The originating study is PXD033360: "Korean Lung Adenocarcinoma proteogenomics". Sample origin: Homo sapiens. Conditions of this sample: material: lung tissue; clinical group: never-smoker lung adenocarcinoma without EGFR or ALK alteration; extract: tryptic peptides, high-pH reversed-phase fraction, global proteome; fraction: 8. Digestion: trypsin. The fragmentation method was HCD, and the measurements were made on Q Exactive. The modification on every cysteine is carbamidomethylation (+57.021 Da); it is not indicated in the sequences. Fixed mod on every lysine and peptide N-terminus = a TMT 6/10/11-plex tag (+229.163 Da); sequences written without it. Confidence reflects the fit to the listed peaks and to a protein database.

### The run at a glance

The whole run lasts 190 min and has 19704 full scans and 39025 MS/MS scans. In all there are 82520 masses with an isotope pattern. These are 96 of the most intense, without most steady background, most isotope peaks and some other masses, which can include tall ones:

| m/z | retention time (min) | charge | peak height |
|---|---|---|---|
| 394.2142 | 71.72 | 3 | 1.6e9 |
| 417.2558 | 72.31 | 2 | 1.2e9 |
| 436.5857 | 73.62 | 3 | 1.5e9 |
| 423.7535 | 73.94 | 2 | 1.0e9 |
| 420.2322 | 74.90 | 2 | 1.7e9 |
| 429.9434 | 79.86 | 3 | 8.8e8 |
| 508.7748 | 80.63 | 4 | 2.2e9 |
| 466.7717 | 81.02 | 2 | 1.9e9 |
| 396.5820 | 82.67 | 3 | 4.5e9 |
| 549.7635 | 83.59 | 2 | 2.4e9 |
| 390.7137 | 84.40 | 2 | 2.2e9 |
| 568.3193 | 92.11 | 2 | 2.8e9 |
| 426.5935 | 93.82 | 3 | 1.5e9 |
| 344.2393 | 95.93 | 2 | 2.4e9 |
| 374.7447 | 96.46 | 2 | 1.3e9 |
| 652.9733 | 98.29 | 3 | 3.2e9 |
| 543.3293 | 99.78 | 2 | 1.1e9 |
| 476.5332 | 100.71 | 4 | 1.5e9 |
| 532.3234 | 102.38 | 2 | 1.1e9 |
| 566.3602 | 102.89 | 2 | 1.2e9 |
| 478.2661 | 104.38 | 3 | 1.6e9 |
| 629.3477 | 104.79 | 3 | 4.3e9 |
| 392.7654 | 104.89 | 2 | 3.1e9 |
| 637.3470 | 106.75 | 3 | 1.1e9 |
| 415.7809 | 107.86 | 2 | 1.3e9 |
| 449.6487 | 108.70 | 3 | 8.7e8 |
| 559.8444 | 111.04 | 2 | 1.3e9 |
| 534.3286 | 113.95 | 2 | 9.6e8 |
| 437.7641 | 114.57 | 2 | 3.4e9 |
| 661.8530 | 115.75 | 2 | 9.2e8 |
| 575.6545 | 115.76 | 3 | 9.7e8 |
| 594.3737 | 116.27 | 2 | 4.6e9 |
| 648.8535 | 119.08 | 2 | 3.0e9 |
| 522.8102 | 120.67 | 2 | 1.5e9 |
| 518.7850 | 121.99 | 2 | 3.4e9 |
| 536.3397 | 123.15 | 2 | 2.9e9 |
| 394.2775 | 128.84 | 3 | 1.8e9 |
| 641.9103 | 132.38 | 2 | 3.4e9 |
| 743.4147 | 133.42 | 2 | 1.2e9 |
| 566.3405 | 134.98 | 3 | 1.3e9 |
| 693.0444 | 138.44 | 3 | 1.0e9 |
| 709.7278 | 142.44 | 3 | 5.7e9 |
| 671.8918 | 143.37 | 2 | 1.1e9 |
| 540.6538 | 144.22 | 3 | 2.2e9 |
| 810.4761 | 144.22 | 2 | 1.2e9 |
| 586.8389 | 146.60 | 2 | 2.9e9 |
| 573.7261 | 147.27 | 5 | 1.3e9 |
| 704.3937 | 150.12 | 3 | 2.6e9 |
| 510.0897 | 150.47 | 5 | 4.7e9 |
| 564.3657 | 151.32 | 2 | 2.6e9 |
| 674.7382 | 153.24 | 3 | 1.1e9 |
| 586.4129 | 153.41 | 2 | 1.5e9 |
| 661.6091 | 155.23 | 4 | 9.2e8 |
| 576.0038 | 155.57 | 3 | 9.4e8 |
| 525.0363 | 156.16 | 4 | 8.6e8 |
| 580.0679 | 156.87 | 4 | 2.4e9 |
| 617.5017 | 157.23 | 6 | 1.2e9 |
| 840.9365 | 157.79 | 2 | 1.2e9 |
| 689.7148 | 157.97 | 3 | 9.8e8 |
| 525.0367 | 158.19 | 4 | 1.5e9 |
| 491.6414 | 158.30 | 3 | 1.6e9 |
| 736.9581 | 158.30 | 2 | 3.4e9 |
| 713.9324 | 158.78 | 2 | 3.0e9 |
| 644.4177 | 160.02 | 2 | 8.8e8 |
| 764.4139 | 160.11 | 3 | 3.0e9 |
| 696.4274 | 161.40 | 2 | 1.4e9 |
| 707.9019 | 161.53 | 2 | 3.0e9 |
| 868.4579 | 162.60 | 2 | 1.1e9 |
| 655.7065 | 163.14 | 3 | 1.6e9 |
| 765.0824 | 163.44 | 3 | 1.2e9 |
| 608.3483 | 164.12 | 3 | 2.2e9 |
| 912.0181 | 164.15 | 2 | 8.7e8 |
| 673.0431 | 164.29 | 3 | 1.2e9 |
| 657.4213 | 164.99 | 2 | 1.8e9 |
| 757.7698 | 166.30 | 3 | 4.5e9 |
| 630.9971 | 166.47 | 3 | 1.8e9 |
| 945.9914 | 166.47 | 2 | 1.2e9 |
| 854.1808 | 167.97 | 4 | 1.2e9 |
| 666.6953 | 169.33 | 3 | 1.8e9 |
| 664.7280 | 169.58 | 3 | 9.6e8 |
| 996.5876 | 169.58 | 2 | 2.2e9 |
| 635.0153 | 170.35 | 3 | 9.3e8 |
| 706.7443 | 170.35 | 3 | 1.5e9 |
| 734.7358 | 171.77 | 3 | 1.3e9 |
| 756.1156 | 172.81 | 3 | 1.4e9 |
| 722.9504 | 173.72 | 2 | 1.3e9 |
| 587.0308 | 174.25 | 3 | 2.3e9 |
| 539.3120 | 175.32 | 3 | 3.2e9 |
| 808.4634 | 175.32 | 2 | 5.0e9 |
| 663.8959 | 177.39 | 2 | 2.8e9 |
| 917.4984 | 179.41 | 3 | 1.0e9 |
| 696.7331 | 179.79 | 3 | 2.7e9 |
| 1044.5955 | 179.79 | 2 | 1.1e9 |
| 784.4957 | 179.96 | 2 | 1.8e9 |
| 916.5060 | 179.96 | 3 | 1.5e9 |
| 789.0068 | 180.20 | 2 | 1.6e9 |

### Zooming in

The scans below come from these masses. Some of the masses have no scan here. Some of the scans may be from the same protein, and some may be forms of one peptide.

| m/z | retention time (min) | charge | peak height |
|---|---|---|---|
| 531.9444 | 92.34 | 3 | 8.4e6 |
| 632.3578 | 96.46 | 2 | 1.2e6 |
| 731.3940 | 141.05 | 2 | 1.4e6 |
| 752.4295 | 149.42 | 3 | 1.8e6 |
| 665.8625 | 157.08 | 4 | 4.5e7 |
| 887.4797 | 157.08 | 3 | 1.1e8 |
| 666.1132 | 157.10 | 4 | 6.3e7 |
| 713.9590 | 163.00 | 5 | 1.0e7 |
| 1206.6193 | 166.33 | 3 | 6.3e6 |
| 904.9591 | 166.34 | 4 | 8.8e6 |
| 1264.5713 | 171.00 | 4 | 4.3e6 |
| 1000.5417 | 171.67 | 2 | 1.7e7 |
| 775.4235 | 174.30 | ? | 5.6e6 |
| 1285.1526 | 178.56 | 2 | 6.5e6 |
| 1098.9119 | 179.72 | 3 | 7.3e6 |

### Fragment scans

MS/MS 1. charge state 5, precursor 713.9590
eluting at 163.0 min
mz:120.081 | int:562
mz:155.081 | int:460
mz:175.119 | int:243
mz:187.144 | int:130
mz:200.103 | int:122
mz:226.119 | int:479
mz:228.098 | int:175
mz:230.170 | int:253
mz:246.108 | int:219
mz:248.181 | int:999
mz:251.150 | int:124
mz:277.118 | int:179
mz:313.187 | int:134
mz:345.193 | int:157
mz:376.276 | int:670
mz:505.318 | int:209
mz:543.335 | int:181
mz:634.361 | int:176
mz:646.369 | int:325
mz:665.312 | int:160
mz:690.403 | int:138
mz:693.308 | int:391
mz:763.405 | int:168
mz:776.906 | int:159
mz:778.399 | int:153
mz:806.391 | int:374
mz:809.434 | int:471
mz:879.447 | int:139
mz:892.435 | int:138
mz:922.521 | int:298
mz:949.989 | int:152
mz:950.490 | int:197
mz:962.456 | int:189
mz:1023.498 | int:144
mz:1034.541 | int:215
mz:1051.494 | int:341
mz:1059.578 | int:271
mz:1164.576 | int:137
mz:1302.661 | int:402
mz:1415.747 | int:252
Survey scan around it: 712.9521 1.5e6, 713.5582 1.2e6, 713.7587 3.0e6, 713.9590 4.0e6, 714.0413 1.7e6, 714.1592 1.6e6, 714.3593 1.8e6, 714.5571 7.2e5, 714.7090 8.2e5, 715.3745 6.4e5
Annotation: 175.119 y1; 646.369 y5; 809.434 y6; 922.521 y7; 1059.578 y8; 1302.661 y10; 1415.747 y11; 776.906 y12²⁺; 949.989 y16²⁺; 1051.494 b8; 1164.576 b9; 1023.498 a8; 200.103 internal-AAG; 226.119 internal-PGA; 120.081 imm F; 230.170 whole tag; 950.490 y16²⁺ iso1
Call: SGTICSSELPGAFEAAGFHLNEHLYNMIIR as its M+2 isotope, good, 90%
Source protein: Calpain small subunit 1 (CAPNS1, P04632)

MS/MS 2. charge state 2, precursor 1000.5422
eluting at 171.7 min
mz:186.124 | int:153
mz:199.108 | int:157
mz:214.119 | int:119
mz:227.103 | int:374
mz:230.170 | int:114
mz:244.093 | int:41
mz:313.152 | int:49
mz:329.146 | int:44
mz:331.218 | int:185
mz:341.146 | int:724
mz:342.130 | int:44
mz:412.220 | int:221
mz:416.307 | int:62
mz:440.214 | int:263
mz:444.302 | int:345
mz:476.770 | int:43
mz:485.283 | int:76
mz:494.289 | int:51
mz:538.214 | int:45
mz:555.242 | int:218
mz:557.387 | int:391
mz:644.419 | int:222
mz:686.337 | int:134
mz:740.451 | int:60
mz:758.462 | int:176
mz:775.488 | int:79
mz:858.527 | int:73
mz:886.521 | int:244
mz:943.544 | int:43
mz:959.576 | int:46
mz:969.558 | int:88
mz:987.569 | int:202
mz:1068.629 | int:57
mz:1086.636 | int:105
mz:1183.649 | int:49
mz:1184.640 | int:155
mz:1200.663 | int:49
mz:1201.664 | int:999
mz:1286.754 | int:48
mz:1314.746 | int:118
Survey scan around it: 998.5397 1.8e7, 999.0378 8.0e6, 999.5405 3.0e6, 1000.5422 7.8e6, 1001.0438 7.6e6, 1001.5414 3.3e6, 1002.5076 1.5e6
Annotation: none made
Call: not identified

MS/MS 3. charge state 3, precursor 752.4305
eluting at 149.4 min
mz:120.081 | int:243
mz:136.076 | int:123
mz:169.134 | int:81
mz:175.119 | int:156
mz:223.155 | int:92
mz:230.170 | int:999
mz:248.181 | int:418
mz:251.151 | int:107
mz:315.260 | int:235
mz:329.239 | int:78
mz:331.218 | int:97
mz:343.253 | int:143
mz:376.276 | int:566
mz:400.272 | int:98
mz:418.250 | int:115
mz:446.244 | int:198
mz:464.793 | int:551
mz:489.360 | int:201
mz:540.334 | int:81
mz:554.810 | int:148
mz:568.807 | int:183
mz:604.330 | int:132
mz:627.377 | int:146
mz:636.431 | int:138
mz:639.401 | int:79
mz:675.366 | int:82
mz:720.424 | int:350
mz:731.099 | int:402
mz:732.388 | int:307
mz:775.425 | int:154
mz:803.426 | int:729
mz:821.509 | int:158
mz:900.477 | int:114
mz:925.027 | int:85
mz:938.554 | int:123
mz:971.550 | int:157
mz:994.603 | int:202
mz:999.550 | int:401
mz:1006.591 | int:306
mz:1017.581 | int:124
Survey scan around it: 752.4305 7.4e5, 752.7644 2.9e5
Annotation: 376.276 y1; 489.360 y2; 636.431 y3; 821.509 y5; 1006.591 y7; 331.218 b1; 418.250 b2; 604.330 b3; 675.366 b4; 732.388 b5; 803.426 b6; 900.477 b7; 999.550 b8; 568.807 b9²⁺; 971.550 a8; 223.155 internal-HL-CO; 251.151 internal-HL; 446.244 internal-GQFL; 120.081 imm F; 230.170 whole tag
Call: TSWAGAPVHLGQGQFLK, firm, 99%
Source protein: Nestin (NES, P48681)

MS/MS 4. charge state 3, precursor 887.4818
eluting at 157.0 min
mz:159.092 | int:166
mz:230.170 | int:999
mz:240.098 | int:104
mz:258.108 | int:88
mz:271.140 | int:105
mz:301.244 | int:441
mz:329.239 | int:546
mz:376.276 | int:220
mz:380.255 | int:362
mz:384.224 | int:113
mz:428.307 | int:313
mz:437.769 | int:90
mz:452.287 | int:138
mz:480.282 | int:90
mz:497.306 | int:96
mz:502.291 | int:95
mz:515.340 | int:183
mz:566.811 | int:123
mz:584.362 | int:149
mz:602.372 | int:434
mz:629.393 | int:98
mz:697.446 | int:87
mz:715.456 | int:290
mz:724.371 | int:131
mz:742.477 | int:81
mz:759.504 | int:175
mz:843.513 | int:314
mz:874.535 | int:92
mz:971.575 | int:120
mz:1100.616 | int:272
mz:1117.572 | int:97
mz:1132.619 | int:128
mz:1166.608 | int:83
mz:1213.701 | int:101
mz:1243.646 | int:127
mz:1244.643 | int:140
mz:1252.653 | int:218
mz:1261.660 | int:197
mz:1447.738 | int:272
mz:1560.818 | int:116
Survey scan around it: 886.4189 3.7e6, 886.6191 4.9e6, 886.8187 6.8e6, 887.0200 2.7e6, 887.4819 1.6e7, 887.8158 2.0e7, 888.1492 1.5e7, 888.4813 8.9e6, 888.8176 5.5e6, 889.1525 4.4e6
Annotation: 376.276 y1; 759.504 y4; 380.255 y4²⁺; 874.535 y5; 437.769 y5²⁺; 502.291 y6²⁺; 1132.619 y7; 566.811 y7²⁺; 1261.660 y8; 1447.738 y9; 724.371 y9²⁺; 1560.818 y10; 1166.608 y17²⁺; 329.239 b1; 428.307 b2; 515.340 b3; 602.372 b4; 715.456 b5; 843.513 b6; 971.575 b7; 1100.616 b8; 1213.701 b9; 629.393 y3-NH3; 742.477 y4-NH3; 1243.646 y8-H2O; 1244.643 y8-NH3; 584.362 b4-H2O; 697.446 b5-H2O; 301.244 a1; 240.098 internal-QE-H2O; 258.108 internal-QE; 159.092 imm W; 230.170 whole tag
Call: VVSSLQQEIWEEEDLNRK, firm, 99%
Source protein: Nestin (NES, P48681)

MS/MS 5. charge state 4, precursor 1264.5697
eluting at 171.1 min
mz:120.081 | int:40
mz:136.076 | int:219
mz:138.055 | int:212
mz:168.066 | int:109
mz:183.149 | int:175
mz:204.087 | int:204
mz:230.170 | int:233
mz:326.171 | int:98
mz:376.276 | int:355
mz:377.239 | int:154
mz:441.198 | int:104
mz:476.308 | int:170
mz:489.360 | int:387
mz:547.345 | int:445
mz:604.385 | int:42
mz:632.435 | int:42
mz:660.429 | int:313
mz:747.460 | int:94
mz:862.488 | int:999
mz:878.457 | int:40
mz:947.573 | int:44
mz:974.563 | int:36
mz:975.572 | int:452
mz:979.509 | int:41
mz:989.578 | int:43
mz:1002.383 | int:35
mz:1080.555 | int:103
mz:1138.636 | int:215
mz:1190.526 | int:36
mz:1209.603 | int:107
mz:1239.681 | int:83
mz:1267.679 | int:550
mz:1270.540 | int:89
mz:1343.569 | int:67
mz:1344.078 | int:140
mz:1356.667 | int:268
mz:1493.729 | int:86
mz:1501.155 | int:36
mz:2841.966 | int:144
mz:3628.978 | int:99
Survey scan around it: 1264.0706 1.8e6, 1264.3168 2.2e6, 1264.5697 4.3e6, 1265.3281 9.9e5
Annotation: 376.276 y1; 489.360 y2; 604.385 y3; 878.457 y5; 979.509 y6; 1080.555 y7; 1209.603 y8; 1356.667 y9; 1493.729 y10; 1343.569 y20²⁺; 377.239 b1; 476.308 b2; 547.345 b3; 660.429 b4; 747.460 b5; 862.488 b6; 975.572 b7; 1138.636 b8; 1267.679 b9; 632.435 a4; 947.573 a7; 1239.681 a9; 326.171 internal-PID; 441.198 internal-PIDD; 120.081 imm F; 136.076 imm Y; 230.170 whole tag; 1344.078 y20²⁺ iso1
Call: FVAISDLYEPIDDGCESQVFCSCSYDATTHFETTCNDIK as its M+2 isotope, good, 90% / FVAISDLYEPIDDGCESQ[Deamidated]VFCSCSYDATTHFETTCNDIK as its M+1 isotope, speculative, 10%
The extra dalton could be deamidation or an isotope peak.
Source protein: Rab GDP dissociation inhibitor alpha (GDI1, P31150)

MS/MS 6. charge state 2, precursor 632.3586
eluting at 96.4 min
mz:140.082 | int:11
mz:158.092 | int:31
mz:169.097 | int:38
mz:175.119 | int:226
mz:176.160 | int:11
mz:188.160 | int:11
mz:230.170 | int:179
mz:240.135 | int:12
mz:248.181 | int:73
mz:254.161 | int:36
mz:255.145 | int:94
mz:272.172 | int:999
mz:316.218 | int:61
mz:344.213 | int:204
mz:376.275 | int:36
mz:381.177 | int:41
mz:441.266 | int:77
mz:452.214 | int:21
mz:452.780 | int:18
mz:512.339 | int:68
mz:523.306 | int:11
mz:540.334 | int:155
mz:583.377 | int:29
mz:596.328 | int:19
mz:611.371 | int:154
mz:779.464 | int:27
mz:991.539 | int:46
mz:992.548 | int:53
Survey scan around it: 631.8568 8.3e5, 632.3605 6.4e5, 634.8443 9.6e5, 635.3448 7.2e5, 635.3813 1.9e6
Annotation: 175.119 y1; 272.172 y2; 344.213 b1; 441.266 b2; 540.334 b3; 611.371 b4; 779.464 b6; 991.539 b8; 158.092 y1-NH3; 254.161 y2-H2O; 255.145 y2-NH3; 523.306 b3-NH3; 316.218 a1; 512.339 a3; 583.377 a4; 169.097 internal-AP; 240.135 internal-APA; 381.177 internal-PAPD; 230.170 whole tag; 992.548 b8 iso1
Call: NPVAPAPDPR as its M+1 isotope, firm, 99%
Source protein: Small subunit processome component 20 homolog (UTP20, O75691)

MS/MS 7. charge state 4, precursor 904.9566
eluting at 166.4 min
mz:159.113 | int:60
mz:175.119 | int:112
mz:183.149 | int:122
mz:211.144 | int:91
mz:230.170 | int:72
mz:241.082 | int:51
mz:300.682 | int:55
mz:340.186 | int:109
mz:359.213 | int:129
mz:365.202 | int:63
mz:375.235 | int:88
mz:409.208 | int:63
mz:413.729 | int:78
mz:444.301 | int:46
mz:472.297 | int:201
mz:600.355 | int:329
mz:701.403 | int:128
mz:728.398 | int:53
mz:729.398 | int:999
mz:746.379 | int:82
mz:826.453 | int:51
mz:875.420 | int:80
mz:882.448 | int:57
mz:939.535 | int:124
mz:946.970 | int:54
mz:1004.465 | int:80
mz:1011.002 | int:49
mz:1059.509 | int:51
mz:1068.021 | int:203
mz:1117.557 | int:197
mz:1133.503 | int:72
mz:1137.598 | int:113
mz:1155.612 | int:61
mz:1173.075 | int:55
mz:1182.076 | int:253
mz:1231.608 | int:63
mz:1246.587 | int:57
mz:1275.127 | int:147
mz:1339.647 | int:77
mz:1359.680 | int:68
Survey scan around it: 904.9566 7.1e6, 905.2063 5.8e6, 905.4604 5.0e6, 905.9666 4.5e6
Annotation: 175.119 y1; 375.235 y3; 746.379 y6; 875.420 y7; 1004.465 y8; 1133.503 y9; 1246.587 y10; 1359.680 y11; 882.448 y14²⁺; 946.970 y15²⁺; 1011.002 y16²⁺; 1068.021 y17²⁺; 1117.557 y18²⁺; 1182.076 y19²⁺; 1231.608 y20²⁺; 1275.127 y21²⁺; 1339.647 y22²⁺; 359.213 b1; 472.297 b2; 600.355 b3; 729.398 b4; 826.453 b5; 939.535 b6; 1155.612 b8; 1059.509 y17-NH3²⁺; 1173.075 y19-H2O²⁺; 1137.598 b8-H2O; 444.301 a2; 701.403 a4; 183.149 internal-PL-CO; 211.144 internal-PL; 340.186 internal-EPL; 230.170 whole tag
Call: EIQEPLESVEVNQETFRLLEEENQESLR, firm, 99%
Source protein: Nestin (NES, P48681)

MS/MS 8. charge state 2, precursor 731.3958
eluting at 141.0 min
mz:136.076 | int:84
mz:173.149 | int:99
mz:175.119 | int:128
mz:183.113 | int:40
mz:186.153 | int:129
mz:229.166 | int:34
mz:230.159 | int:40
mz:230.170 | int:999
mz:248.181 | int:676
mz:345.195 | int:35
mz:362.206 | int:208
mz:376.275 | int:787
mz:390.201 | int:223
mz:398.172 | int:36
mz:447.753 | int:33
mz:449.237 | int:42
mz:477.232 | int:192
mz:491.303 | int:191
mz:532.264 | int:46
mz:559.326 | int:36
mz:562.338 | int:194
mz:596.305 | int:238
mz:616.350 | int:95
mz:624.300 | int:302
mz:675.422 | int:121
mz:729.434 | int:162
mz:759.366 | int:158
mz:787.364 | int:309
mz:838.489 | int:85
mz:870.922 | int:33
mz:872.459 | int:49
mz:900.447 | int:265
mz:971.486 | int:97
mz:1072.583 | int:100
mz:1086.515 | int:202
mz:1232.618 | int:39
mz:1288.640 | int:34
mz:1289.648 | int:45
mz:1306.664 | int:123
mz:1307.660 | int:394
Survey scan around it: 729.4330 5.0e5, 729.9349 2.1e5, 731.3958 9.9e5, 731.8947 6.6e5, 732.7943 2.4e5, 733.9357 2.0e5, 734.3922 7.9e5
Annotation: 376.275 y1; 491.303 y2; 562.338 y3; 675.422 y4; 838.489 y5; 1072.583 y7; 390.201 b1; 477.232 b2; 624.300 b3; 787.364 b4; 900.447 b5; 971.486 b6; 1086.515 b7; 362.206 a1; 449.237 a2; 596.305 a3; 759.366 a4; 872.459 a5; 398.172 internal-SFY; 136.076 imm Y; 230.170 whole tag
Call: CSFYLADK, firm, 99%
Source protein: Ectonucleotide pyrophosphatase/phosphodiesterase family member 3 (ENPP3, O14638)

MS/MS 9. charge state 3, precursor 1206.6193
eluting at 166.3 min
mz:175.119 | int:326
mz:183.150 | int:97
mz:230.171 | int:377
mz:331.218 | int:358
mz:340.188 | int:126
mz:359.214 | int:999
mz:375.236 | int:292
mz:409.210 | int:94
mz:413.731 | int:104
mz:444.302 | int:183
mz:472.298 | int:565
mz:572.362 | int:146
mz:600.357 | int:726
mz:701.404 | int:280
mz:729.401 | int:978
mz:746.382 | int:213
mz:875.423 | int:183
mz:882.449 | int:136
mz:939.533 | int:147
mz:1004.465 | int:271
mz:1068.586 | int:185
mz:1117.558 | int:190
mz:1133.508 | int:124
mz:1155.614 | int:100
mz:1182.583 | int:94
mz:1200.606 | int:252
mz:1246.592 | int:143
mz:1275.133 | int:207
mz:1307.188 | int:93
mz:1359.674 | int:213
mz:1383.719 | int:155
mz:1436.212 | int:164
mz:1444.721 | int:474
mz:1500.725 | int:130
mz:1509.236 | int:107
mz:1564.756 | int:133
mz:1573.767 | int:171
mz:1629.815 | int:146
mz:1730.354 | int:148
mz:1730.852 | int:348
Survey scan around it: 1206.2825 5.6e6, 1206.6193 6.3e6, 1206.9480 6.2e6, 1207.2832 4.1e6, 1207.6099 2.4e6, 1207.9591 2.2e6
Annotation: 175.119 y1; 375.236 y3; 746.382 y6; 875.423 y7; 1004.465 y8; 1133.508 y9; 1246.592 y10; 1359.674 y11; 882.449 y14²⁺; 1117.558 y18²⁺; 1275.133 y21²⁺; 1444.721 y24²⁺; 1509.236 y25²⁺; 1629.815 y27²⁺; 359.214 b1; 472.298 b2; 600.357 b3; 729.401 b4; 939.533 b6; 1068.586 b7; 1155.614 b8; 1383.719 b10; 1307.188 b20²⁺; 1500.725 y25-NH3²⁺; 1564.756 y26-NH3²⁺; 331.218 a1; 444.302 a2; 572.362 a3; 701.404 a4; 1200.606 precursor-NH3³⁺; 340.188 internal-EPL; 230.171 whole tag
Call: EIQEPLESVEVNQETFRLLEEENQESLR as its M+1 isotope, good, 90%
Source protein: Nestin (NES, P48681)

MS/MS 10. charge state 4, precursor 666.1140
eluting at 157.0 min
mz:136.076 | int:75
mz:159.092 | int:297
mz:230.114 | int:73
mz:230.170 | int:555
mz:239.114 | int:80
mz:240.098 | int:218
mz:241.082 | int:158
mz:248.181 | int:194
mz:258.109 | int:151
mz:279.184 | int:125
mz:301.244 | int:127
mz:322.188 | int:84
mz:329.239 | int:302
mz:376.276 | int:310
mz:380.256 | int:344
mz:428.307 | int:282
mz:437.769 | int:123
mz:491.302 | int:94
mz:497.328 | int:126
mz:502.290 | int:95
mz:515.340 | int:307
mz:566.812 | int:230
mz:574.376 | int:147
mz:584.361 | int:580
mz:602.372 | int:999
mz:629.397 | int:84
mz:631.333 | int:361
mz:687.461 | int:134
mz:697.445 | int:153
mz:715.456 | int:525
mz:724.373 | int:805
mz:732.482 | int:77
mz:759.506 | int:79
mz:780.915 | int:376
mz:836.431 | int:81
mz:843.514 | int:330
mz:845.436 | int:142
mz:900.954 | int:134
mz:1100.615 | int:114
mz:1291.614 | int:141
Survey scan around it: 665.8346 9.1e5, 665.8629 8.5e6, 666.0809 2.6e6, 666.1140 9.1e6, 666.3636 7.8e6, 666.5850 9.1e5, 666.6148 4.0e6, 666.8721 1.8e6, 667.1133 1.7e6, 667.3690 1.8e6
Annotation: 376.276 y1; 759.506 y4; 380.256 y4²⁺; 437.769 y5²⁺; 502.290 y6²⁺; 566.812 y7²⁺; 631.333 y8²⁺; 724.373 y9²⁺; 780.915 y10²⁺; 845.436 y11²⁺; 329.239 b1; 428.307 b2; 515.340 b3; 602.372 b4; 715.456 b5; 843.514 b6; 1100.615 b8; 629.397 y3-NH3; 836.431 y11-H2O²⁺; 900.954 y12-NH3²⁺; 497.328 b3-H2O; 584.361 b4-H2O; 697.445 b5-H2O; 301.244 a1; 574.376 a4; 687.461 a5; 230.114 internal-QE-CO; 240.098 internal-QE-H2O; 258.109 internal-QE; 159.092 imm W; 230.170 whole tag
Call: VVSSLQQEIWEEEDLNRK as its M+1 isotope, firm, 99%
Source protein: Nestin (NES, P48681)

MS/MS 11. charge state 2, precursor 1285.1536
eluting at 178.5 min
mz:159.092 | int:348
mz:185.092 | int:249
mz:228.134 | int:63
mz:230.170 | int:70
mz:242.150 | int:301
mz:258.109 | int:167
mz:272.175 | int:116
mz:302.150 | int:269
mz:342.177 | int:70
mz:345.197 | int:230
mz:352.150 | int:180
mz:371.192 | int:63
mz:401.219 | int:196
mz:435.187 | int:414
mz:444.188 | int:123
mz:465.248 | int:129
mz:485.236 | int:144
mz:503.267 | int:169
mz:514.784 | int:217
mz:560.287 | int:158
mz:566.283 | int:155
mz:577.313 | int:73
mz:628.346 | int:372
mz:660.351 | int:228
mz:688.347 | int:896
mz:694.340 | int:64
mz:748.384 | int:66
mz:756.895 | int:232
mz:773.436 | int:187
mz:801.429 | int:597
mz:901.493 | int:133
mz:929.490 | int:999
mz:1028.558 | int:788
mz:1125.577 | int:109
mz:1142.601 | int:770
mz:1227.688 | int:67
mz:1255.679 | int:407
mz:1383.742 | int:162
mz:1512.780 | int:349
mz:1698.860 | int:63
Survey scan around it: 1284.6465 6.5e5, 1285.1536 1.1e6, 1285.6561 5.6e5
Annotation: 345.197 b1; 503.267 b3; 560.287 b4; 688.347 b5; 801.429 b6; 929.490 b7; 1028.558 b8; 1142.601 b9; 1255.679 b10; 1383.742 b11; 1512.780 b12; 1698.860 b13; 352.150 y3-CH4SO; 566.283 y5-CH4SO; 694.340 y6-CH4SO; 1125.577 b9-NH3; 660.351 a5; 773.436 a6; 901.493 a7; 1227.688 a10; 228.134 internal-QV; 242.150 internal-QI; 258.109 internal-QE; 342.177 internal-QVN; 371.192 internal-IQE; 444.188 internal-QEW; 485.236 internal-NIQE; 159.092 imm W; 230.170 whole tag
Call: DGTGQIQVNIQEWLQLTM[Oxidation]YS, good, 90%
Source protein: Calpain small subunit 1 (CAPNS1, P04632)

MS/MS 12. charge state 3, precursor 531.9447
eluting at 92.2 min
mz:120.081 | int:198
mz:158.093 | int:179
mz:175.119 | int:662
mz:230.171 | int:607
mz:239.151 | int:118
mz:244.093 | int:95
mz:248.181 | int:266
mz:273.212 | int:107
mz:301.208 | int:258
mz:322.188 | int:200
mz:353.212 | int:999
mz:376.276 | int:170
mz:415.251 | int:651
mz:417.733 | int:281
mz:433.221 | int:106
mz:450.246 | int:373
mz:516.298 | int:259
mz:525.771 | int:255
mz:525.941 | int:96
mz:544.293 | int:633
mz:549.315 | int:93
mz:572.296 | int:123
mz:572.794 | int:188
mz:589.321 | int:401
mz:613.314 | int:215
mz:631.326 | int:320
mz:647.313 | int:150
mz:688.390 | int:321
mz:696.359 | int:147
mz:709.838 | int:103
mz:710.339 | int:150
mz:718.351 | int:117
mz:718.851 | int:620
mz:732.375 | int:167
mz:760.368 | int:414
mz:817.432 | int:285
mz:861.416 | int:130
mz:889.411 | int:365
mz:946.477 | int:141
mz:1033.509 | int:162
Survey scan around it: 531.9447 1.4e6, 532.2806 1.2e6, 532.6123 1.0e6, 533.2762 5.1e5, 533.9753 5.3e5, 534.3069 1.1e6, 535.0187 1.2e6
Annotation: 175.119 y1; 322.188 y2; 450.246 y3; 353.212 y5²⁺; 417.733 y6²⁺; 525.771 y8²⁺; 647.313 y10²⁺; 301.208 b1; 415.251 b2; 544.293 b3; 631.326 b4; 760.368 b5; 889.411 b6; 572.794 b8²⁺; 158.093 y1-NH3; 433.221 y3-NH3; 589.321 y4-NH3; 688.390 y5-NH3; 817.432 y6-NH3; 946.477 y7-NH3; 1033.509 y8-NH3; 613.314 b4-H2O; 273.212 a1; 516.298 a3; 732.375 a5; 861.416 a6; 525.941 precursor-H2O³⁺; 244.093 internal-NE; 120.081 imm F; 230.171 whole tag
Call: ANESEEVRQFR, firm, 99%
Source protein: Calpain small subunit 1 (CAPNS1, P04632)

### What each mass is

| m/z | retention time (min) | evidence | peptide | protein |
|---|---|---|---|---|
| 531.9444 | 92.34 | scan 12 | ANESEEVRQFR | CAPNS1 |
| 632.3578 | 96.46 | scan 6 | NPVAPAPDPR as its M+1 isotope | UTP20 |
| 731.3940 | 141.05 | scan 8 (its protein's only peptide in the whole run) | CSFYLADK | ENPP3 (rests on one peptide) |
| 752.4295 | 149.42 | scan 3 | TSWAGAPVHLGQGQFLK | NES |
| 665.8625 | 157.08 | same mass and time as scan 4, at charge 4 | VVSSLQQEIWEEEDLNRK | NES |
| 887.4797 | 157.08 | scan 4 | VVSSLQQEIWEEEDLNRK | NES |
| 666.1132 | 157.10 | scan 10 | VVSSLQQEIWEEEDLNRK as its M+1 isotope | NES |
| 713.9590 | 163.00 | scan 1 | SGTICSSELPGAFEAAGFHLNEHLYNMIIR as its M+2 isotope | CAPNS1 |
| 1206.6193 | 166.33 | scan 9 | EIQEPLESVEVNQETFRLLEEENQESLR as its M+1 isotope | NES |
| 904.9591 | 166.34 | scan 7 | EIQEPLESVEVNQETFRLLEEENQESLR | NES |
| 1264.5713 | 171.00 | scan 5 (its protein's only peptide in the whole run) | FVAISDLYEPIDDGCESQVFCSCSYDATTHFETTCNDIK as its M+2 isotope | GDI1 (rests on one peptide) |
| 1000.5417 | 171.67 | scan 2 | unknown | - |
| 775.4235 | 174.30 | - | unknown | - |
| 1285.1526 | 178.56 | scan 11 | DGTGQIQVNIQEWLQLTM[Oxidation]YS | CAPNS1 |
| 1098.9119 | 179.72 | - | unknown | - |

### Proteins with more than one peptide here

- Scans 1, 11 and 12: 3 peptides of Calpain small subunit 1 (CAPNS1, P04632). These scans cover residues 92-102, 186-215 and 249-268 of its 268 residues.
- Scans 3, 4, 7, 9 and 10: 3 peptides of Nestin (NES, P48681). These scans cover residues 515-532, 866-893 and 1589-1605 of its 1621 residues.